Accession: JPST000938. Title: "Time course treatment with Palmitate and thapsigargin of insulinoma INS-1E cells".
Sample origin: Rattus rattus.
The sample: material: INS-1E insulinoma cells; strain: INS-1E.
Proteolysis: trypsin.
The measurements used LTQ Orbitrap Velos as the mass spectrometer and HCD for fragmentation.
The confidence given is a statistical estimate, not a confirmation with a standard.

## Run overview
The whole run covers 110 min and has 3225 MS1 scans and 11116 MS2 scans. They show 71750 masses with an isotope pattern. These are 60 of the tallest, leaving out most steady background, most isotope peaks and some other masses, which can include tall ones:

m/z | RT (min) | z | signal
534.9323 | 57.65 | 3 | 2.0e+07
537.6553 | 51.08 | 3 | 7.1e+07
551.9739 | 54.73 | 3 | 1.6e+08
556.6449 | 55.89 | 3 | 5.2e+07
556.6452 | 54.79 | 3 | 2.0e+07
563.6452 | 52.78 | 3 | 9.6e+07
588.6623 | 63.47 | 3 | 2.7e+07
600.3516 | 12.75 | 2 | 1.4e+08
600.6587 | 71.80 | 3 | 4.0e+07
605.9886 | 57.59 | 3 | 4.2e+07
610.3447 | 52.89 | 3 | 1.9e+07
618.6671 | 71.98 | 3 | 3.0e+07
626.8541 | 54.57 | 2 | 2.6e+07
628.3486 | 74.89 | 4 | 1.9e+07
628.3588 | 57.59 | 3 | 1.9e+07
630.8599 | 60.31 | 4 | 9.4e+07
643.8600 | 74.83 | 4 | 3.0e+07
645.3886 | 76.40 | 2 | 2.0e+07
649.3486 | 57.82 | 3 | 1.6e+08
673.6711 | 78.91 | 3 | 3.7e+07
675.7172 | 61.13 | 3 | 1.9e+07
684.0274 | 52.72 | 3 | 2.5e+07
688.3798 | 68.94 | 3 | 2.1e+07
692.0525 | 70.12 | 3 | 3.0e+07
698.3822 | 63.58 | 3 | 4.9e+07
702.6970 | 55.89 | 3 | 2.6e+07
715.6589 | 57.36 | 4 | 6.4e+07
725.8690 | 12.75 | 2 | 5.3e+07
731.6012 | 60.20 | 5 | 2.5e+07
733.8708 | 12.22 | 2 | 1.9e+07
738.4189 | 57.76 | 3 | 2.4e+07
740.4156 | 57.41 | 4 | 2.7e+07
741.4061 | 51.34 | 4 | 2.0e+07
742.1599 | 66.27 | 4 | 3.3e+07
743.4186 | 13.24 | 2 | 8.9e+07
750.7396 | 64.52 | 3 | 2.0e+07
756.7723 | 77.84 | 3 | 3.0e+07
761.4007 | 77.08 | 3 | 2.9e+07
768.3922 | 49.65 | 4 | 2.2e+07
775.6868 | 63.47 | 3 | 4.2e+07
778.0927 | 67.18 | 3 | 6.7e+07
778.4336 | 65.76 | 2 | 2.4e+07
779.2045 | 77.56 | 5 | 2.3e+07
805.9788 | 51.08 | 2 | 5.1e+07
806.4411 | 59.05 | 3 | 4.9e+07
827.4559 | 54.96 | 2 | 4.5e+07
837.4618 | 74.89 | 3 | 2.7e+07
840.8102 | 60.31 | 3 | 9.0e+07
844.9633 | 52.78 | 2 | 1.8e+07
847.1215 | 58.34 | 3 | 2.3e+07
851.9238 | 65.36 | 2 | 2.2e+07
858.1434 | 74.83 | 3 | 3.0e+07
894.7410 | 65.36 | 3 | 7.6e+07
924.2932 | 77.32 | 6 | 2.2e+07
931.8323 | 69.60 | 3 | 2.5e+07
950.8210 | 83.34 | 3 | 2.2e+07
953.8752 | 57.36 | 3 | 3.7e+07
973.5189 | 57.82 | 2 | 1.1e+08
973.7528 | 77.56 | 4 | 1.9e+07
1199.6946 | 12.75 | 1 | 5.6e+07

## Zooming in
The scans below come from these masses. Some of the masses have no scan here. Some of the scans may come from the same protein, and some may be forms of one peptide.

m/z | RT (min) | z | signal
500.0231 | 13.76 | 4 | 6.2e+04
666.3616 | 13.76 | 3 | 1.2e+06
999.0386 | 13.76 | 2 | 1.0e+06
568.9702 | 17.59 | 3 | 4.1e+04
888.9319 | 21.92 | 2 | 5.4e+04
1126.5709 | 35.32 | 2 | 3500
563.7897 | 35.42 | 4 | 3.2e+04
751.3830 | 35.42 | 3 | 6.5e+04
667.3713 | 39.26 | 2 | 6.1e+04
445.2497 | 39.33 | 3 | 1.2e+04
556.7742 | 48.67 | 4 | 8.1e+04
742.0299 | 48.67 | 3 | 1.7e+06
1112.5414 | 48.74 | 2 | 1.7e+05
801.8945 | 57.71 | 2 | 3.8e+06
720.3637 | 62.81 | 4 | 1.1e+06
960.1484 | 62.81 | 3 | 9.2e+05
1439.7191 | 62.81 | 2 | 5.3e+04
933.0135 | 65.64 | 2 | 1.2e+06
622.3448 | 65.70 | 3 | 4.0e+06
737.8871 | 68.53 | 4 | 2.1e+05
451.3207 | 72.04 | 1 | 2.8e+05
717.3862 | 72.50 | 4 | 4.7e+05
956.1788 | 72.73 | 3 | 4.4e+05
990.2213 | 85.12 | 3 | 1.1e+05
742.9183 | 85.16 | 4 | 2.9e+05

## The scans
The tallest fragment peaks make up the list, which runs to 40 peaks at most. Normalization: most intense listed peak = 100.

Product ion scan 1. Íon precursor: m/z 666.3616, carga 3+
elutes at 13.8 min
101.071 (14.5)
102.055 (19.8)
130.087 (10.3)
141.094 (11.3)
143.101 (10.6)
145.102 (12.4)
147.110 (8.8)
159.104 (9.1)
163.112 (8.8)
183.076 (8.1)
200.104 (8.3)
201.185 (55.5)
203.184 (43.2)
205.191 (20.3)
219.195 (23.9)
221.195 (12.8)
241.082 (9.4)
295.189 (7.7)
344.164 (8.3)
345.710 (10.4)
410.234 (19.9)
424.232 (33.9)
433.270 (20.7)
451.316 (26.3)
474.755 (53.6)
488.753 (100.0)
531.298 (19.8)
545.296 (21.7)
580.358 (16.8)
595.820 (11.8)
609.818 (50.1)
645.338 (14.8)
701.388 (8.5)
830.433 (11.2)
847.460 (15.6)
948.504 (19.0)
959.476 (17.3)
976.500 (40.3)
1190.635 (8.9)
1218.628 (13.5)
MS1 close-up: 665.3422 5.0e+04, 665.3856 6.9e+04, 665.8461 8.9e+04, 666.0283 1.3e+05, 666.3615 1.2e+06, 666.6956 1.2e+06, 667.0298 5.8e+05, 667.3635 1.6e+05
Peptide: [iTRAQ8plex]-QREEEIEAQEK[iTRAQ8plex]
Probability correct: 0.99
Alternative assignments: none in contention
Peaks accounted for: {"488.753": "b5++", "609.818": "b7++", "976.500": "b5", "424.232": "b4++", "451.316": "y1", "545.296": "b6++", "433.270": "b1", "102.055": "Imm-E", "948.504": "a5", "959.476": "b5-NH3", "580.358": "y2", "847.460": "b4", "645.338": "b8++", "101.071": "Imm-Q", "1218.628": "b7", "830.433": "b4-NH3", "345.710": "y3-H2O++", "1190.635": "a7", "701.388": "b3-NH3", "200.104": "internal AQ", "295.189": "b2++"}

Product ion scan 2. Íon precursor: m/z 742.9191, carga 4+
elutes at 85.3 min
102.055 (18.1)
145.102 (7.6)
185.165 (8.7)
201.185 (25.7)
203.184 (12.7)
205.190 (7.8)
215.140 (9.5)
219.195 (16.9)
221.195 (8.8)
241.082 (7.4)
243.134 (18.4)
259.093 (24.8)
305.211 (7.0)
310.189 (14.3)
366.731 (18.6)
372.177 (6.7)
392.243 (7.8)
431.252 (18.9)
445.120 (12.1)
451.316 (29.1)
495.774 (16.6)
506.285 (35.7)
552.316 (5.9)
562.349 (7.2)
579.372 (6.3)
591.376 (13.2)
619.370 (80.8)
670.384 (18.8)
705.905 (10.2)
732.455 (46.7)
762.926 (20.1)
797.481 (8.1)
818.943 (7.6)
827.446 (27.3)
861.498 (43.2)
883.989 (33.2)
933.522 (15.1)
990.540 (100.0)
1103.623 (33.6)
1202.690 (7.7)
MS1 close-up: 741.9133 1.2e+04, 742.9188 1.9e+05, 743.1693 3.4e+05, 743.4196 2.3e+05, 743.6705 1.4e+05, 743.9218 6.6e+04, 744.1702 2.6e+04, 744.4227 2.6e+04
Peptide: [iTRAQ8plex]-SNLLEELVLENAGLRTDFAQK[iTRAQ8plex]
Probability correct: 0.99
Alternative assignments: none in contention
Peaks accounted for: {"990.540": "b6", "619.370": "b3", "732.455": "b4", "861.498": "b5", "506.285": "b2", "1103.623": "b7", "883.989": "y13++", "451.316": "y1", "827.446": "y12++", "259.093": "internal EE", "762.926": "y11++", "670.384": "y9++", "243.134": "internal LE", "102.055": "Imm-E", "933.522": "y14++", "591.376": "a3", "705.905": "y10++", "215.140": "internal LE-CO", "797.481": "y4", "392.243": "b1", "1202.690": "b8", "241.082": "internal EE-H2O", "562.349": "y2-NH3", "305.211": "cleaved tag", "372.177": "internal LEE", "579.372": "y2"}

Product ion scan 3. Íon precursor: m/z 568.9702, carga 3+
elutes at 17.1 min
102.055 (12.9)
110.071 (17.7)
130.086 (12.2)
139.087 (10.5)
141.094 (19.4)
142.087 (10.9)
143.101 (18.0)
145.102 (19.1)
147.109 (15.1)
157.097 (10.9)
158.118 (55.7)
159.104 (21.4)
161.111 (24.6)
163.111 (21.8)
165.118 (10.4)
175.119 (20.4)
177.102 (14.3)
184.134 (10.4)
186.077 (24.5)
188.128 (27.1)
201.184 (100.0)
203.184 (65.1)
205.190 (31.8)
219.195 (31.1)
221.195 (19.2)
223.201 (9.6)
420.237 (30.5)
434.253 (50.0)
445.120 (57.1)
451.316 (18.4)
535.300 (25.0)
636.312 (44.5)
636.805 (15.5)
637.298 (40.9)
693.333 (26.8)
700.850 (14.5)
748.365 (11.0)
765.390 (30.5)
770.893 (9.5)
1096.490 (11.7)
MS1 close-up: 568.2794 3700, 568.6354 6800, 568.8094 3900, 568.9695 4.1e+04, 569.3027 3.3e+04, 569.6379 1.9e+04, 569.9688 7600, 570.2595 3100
Peptide: [iTRAQ8plex]-ESDGFREEK[iTRAQ8plex]
Probability correct: 0.99
Alternative assignments: none in contention
Peaks accounted for: {"434.253": "b1", "636.312": "b3", "693.333": "b4", "535.300": "y6++", "451.316": "y1", "102.055": "Imm-E"}

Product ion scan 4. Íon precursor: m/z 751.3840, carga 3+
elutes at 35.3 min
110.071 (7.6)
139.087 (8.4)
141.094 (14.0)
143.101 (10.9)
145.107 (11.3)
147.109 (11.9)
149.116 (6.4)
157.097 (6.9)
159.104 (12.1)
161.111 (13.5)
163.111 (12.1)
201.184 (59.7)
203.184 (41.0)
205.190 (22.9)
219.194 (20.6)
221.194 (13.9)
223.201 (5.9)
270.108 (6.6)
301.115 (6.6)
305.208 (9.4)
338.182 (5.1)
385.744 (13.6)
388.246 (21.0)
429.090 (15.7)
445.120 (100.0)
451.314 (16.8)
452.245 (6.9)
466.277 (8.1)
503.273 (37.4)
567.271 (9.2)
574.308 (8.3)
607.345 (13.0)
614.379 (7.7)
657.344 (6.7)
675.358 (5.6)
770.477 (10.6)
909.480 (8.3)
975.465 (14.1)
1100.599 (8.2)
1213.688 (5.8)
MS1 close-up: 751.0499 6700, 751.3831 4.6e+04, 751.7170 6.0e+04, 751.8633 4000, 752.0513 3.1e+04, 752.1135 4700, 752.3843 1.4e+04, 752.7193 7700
Peptide: [iTRAQ8plex]-M[Oxidation]DATANDITNDRYK[iTRAQ8plex]
Probability correct: 0.90
Alternative assignments: none in contention
Peaks accounted for: {"503.273": "b2-CH4SO", "451.314": "y1", "975.465": "b7-CH4SO", "385.744": "y3++", "607.345": "y7++", "770.477": "y3", "305.208": "cleaved tag", "567.271": "b2", "574.308": "b3-CH4SO", "1100.599": "y6", "614.379": "y2", "452.245": "b1", "1213.688": "y7", "675.358": "b4-CH4SO"}

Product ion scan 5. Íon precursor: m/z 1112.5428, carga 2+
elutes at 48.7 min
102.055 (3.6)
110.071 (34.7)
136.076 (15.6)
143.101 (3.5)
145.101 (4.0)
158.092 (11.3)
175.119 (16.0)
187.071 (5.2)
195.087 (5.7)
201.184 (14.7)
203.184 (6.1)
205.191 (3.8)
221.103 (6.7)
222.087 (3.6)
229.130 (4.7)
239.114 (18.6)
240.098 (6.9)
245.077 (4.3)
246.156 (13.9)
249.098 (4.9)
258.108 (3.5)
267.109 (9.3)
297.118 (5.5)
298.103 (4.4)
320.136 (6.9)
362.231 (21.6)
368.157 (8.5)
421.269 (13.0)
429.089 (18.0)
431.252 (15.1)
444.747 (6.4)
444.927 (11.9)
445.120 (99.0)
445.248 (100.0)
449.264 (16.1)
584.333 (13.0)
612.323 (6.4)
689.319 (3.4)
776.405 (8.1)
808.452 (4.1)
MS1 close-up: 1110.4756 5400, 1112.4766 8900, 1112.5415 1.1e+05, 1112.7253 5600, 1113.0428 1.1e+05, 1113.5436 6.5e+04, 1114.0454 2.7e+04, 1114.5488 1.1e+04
Peptide: [iTRAQ8plex]-GSYLTHEASGLDEQGEAR
Probability correct: 0.90
Alternative assignments: none in contention
Peaks accounted for: {"110.071": "Imm-H", "362.231": "b1", "449.264": "b2", "175.119": "y1", "136.076": "Imm-Y", "431.252": "b2-H2O", "246.156": "y2", "421.269": "a2", "584.333": "a3", "158.092": "y1-NH3", "368.157": "internal THE", "240.098": "internal GEA-H2O", "612.323": "b3", "229.130": "y2-NH3", "808.452": "b5-H2O", "102.055": "Imm-E", "258.108": "internal GEA", "689.319": "y6"}

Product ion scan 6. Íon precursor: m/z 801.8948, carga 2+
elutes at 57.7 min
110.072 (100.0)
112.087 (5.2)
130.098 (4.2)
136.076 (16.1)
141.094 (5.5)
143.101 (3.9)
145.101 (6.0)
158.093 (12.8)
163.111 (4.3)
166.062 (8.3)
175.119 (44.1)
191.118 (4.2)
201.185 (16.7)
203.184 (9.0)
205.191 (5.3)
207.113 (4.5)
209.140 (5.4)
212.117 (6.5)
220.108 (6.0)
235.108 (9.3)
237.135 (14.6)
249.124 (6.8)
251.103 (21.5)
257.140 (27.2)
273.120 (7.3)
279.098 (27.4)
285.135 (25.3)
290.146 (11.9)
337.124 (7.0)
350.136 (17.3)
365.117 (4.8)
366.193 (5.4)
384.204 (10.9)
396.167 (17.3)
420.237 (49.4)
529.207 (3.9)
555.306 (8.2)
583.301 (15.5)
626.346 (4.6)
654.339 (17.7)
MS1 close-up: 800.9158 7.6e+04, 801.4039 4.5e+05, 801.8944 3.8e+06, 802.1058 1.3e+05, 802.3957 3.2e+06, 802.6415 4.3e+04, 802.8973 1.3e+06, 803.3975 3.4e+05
Peptide: [iTRAQ8plex]-DYAFVHFEDR
Probability correct: 0.99
Alternative assignments: none in contention
Peaks accounted for: {"110.072": "Imm-H", "420.237": "b1", "175.119": "y1", "257.140": "internal HF-CO", "285.135": "internal HF", "654.339": "b3", "136.076": "Imm-Y", "583.301": "b2", "237.135": "internal VH", "158.093": "y1-NH3", "290.146": "y2", "384.204": "internal FVH", "235.108": "internal YA", "555.306": "a2", "273.120": "y2-NH3", "209.140": "internal VH-CO", "112.087": "Imm-R-NH3", "626.346": "a3", "207.113": "internal YA-CO", "529.207": "internal HFED"}

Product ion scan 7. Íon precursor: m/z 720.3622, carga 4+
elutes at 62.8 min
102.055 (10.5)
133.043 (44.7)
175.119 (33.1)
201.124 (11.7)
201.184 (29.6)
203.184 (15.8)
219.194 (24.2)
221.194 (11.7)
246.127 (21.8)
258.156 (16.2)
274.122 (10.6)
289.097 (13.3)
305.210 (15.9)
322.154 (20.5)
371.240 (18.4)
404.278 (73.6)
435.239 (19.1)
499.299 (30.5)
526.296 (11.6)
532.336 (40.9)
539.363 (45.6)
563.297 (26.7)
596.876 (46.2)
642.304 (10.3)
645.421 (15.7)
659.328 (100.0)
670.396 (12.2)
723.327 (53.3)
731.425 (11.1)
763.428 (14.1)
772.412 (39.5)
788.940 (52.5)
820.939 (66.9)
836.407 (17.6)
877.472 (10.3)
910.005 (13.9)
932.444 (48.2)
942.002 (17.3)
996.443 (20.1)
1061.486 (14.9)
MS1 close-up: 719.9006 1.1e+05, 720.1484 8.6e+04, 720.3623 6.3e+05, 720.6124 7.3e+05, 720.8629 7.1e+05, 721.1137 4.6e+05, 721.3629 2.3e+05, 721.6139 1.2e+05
Peptide: [iTRAQ8plex]-VQLK[iTRAQ8plex]DM[Oxidation]GEDLEC[Carbamidomethyl]LC[Carbamidomethyl]QIM[Oxidation]R
Probability correct: 0.99
Alternative assignments: none in contention
Peaks accounted for: {"659.328": "y5-CH4SO", "404.278": "b1", "820.939": "b9++", "723.327": "y5", "932.444": "y7-CH4SO", "596.876": "b5++", "539.363": "b4++", "133.043": "Imm-C(cam)", "532.336": "b2", "772.412": "y6-CH4SO", "175.119": "y1", "499.299": "y4-CH4SO", "563.297": "y4", "246.127": "internal C[Carbamidomethyl]L-CO", "322.154": "y2", "996.443": "y7", "435.239": "y3", "371.240": "y3-CH4SO", "836.407": "y6", "942.002": "b11++", "258.156": "y2-CH4SO", "305.210": "cleaved tag", "645.421": "b3", "1061.486": "y8-CH4SO", "763.428": "b8++", "289.097": "internal C[Carbamidomethyl]Q", "670.396": "b6++", "274.122": "internal C[Carbamidomethyl]L", "102.055": "Imm-E", "877.472": "b10++"}

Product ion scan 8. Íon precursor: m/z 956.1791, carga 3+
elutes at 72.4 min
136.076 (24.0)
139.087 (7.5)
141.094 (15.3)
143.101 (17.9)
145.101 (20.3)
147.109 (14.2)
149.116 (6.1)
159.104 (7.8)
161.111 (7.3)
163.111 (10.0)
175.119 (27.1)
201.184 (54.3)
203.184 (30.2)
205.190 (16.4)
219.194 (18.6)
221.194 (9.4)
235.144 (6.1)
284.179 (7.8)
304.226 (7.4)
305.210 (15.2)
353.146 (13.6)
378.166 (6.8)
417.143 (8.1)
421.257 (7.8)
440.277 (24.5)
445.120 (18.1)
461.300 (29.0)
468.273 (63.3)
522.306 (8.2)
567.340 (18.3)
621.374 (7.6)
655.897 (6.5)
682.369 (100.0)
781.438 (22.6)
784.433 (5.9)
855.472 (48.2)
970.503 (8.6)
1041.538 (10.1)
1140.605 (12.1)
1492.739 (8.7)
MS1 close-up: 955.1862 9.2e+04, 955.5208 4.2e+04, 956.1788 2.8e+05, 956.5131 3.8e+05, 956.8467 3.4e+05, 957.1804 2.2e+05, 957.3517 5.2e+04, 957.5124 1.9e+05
Peptide: [iTRAQ8plex]-YVDVPK[iTRAQ8plex]PGM[Oxidation]DVADAYVTFVR
Probability correct: 0.99
Alternative assignments: none in contention
Peaks accounted for: {"682.369": "b3", "468.273": "b1", "855.472": "y7", "175.119": "y1", "440.277": "a1", "136.076": "Imm-Y", "781.438": "b4", "567.340": "b2", "305.210": "cleaved tag", "1140.605": "y10", "1041.538": "y9", "1492.739": "y14-CH4SO", "970.503": "y8", "522.306": "y4", "417.143": "internal PGM[Oxidation]D", "421.257": "y3", "621.374": "y5", "655.897": "b6++", "784.433": "y6"}

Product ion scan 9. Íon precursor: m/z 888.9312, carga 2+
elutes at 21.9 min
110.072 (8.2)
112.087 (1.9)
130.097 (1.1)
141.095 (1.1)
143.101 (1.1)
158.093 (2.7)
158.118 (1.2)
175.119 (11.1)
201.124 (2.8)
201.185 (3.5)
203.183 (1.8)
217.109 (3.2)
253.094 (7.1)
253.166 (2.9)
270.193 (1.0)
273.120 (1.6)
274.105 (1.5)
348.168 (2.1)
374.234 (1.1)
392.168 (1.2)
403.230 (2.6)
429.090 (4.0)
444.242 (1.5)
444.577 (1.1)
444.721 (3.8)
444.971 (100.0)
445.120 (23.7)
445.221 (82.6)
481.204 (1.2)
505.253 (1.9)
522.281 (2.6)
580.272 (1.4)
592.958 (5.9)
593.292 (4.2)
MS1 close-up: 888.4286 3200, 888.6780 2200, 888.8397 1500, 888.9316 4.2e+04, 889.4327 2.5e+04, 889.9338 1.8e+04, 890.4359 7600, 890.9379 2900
Peptide: [iTRAQ8plex]-C[Carbamidomethyl]DSADLRHDIDR
Probability correct: 0.90
Alternative assignments: none in contention
Peaks accounted for: {"175.119": "y1", "110.072": "Imm-H", "158.093": "y1-NH3", "403.230": "y3", "112.087": "Imm-R-NH3", "273.120": "y2-NH3", "580.272": "b2"}

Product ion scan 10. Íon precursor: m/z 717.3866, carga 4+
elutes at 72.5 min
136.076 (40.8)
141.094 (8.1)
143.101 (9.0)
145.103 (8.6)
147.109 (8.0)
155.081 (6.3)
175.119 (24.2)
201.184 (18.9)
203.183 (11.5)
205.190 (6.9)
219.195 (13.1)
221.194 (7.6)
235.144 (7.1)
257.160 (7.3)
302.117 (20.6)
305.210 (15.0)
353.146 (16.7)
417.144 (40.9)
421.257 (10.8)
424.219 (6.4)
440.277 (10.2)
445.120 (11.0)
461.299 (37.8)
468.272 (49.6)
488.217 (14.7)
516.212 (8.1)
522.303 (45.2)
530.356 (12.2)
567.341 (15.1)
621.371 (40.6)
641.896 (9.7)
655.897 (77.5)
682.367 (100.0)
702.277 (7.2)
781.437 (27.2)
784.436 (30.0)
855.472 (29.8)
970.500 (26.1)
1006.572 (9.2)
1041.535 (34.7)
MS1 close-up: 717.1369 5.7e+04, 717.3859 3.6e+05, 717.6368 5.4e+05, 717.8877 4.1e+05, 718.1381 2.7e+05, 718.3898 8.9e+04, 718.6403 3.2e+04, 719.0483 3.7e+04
The same neutral mass as scan 8, in a different charge state and at about the same time. Recurring here: that scan's y1, y3, y4, y5, y6, y7, y8 and y9.
Peptide: [iTRAQ8plex]-YVDVPK[iTRAQ8plex]PGM[Oxidation]DVADAYVTFVR
Probability correct: 0.99
Alternative assignments: none in contention
Peaks accounted for: {"682.367": "b3", "655.897": "b6++", "468.272": "b1", "522.303": "y4", "417.144": "internal PGM[Oxidation]D", "136.076": "Imm-Y", "621.371": "y5", "1041.535": "y9", "784.436": "y6", "855.472": "y7", "781.437": "b4", "970.500": "y8", "175.119": "y1", "302.117": "internal PGM[Oxidation]", "567.341": "b2", "305.210": "cleaved tag", "530.356": "internal PK[iTRAQ8plex]", "421.257": "y3", "440.277": "a1", "516.212": "internal PGM[Oxidation]DV", "257.160": "y2-NH3", "155.081": "internal PG"}

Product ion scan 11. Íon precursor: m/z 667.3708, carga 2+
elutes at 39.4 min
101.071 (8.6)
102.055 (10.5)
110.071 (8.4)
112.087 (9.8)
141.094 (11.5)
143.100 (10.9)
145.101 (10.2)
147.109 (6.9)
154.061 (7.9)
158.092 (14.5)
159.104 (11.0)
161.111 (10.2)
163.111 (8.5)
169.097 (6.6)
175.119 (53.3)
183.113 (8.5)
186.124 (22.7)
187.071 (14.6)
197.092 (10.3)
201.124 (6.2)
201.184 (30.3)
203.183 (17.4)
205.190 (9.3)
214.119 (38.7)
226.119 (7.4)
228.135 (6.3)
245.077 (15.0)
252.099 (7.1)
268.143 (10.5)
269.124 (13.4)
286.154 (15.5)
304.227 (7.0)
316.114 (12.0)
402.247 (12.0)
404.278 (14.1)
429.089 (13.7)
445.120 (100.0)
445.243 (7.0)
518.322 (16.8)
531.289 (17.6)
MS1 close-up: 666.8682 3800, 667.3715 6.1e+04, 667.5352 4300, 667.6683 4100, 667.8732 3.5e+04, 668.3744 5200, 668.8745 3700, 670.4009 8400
Peptide: [iTRAQ8plex]-VNVADEVQR
Probability correct: 0.99
Alternative assignments: none in contention
Peaks accounted for: {"175.119": "y1", "531.289": "y4", "518.322": "b2", "286.154": "y2-NH3", "158.092": "y1-NH3", "404.278": "b1", "316.114": "internal ADE", "402.247": "y3", "102.055": "Imm-E", "112.087": "Imm-R-NH3", "101.071": "Imm-Q"}

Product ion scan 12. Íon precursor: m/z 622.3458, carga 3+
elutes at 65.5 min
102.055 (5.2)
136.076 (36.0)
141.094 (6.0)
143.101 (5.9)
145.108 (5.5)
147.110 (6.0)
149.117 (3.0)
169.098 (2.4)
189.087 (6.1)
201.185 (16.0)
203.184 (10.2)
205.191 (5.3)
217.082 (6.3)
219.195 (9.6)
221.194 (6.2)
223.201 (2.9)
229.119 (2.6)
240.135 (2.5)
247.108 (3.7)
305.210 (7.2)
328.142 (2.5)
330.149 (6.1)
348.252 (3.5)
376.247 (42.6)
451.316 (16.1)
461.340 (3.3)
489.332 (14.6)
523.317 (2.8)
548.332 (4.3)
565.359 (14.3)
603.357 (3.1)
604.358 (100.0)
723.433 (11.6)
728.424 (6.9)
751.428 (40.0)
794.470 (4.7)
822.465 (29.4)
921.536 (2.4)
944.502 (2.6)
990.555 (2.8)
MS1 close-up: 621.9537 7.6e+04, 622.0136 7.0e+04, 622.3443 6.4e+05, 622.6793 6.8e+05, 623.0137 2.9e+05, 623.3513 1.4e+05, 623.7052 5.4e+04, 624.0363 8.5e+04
Peptide: [iTRAQ8plex]-ALDFAVSEYNK[iTRAQ8plex]
Probability correct: 0.99
Alternative assignments: none in contention
Peaks accounted for: {"604.358": "b3", "376.247": "b1", "751.428": "b4", "136.076": "Imm-Y", "822.465": "b5", "451.316": "y1", "489.332": "b2", "565.359": "y2", "723.433": "a4", "305.210": "cleaved tag", "728.424": "y3", "217.082": "internal SE", "189.087": "internal SE-CO", "102.055": "Imm-E", "794.470": "a5", "548.332": "y2-NH3", "348.252": "a1", "461.340": "a2", "990.555": "b7-H2O", "944.502": "y5", "229.119": "internal LD", "921.536": "b6"}

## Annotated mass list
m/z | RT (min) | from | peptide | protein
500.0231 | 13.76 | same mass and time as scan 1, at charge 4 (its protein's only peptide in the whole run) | [iTRAQ8plex]-QREEEIEAQEK[iTRAQ8plex] | Dnajc8 (rests on one peptide)
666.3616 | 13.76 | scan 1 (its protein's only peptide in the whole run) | [iTRAQ8plex]-QREEEIEAQEK[iTRAQ8plex] | Dnajc8 (rests on one peptide)
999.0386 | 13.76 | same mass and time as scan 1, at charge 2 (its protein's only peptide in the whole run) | [iTRAQ8plex]-QREEEIEAQEK[iTRAQ8plex] | Dnajc8 (rests on one peptide)
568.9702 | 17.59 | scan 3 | [iTRAQ8plex]-ESDGFREEK[iTRAQ8plex] | Mitochondrial fission regulator (Q7TP73)
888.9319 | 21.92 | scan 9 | [iTRAQ8plex]-C[Carbamidomethyl]DSADLRHDIDR | Mitochondrial fission regulator (Q7TP73)
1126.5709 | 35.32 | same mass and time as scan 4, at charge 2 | [iTRAQ8plex]-M[Oxidation]DATANDITNDRYK[iTRAQ8plex] | Pdia4
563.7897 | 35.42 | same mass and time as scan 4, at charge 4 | [iTRAQ8plex]-M[Oxidation]DATANDITNDRYK[iTRAQ8plex] | Pdia4
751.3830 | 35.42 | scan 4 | [iTRAQ8plex]-M[Oxidation]DATANDITNDRYK[iTRAQ8plex] | Pdia4
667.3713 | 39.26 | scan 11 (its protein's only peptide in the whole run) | [iTRAQ8plex]-VNVADEVQR | Add2 (rests on one peptide)
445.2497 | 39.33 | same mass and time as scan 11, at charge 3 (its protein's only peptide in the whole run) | [iTRAQ8plex]-VNVADEVQR | Add2 (rests on one peptide)
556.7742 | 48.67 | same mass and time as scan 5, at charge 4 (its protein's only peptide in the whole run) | [iTRAQ8plex]-GSYLTHEASGLDEQGEAR | Cadm4 (rests on one peptide)
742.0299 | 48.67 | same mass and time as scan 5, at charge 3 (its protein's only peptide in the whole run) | [iTRAQ8plex]-GSYLTHEASGLDEQGEAR | Cadm4 (rests on one peptide)
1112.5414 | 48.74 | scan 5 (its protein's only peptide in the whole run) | [iTRAQ8plex]-GSYLTHEASGLDEQGEAR | Cadm4 (rests on one peptide)
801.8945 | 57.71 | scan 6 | [iTRAQ8plex]-DYAFVHFEDR | Hnrnpr
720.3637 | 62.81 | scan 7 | [iTRAQ8plex]-VQLK[iTRAQ8plex]DM[Oxidation]GEDLEC[Carbamidomethyl]LC[Carbamidomethyl]QIM[Oxidation]R | Eif4g2
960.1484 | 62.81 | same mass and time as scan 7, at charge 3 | [iTRAQ8plex]-VQLK[iTRAQ8plex]DM[Oxidation]GEDLEC[Carbamidomethyl]LC[Carbamidomethyl]QIM[Oxidation]R | Eif4g2
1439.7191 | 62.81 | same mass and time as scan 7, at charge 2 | [iTRAQ8plex]-VQLK[iTRAQ8plex]DM[Oxidation]GEDLEC[Carbamidomethyl]LC[Carbamidomethyl]QIM[Oxidation]R | Eif4g2
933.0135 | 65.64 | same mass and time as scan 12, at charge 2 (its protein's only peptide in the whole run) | [iTRAQ8plex]-ALDFAVSEYNK[iTRAQ8plex] | Cst3 (rests on one peptide)
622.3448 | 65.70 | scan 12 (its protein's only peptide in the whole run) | [iTRAQ8plex]-ALDFAVSEYNK[iTRAQ8plex] | Cst3 (rests on one peptide)
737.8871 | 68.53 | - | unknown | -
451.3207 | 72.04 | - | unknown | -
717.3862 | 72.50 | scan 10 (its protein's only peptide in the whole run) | [iTRAQ8plex]-YVDVPK[iTRAQ8plex]PGM[Oxidation]DVADAYVTFVR | Cadps (rests on one peptide)
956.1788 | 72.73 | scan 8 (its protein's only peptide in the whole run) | [iTRAQ8plex]-YVDVPK[iTRAQ8plex]PGM[Oxidation]DVADAYVTFVR | Cadps (rests on one peptide)
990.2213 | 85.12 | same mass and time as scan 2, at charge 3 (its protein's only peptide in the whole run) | [iTRAQ8plex]-SNLLEELVLENAGLRTDFAQK[iTRAQ8plex] | Carmil1 (rests on one peptide)
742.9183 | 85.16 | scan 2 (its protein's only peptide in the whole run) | [iTRAQ8plex]-SNLLEELVLENAGLRTDFAQK[iTRAQ8plex] | Carmil1 (rests on one peptide)

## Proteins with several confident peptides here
- Scans 3 and 9: 2 peptides of Mitochondrial fission regulator (Q7TP73, Rattus norvegicus). These scans cover residues 590-598 and 893-904 of its 1645 residues.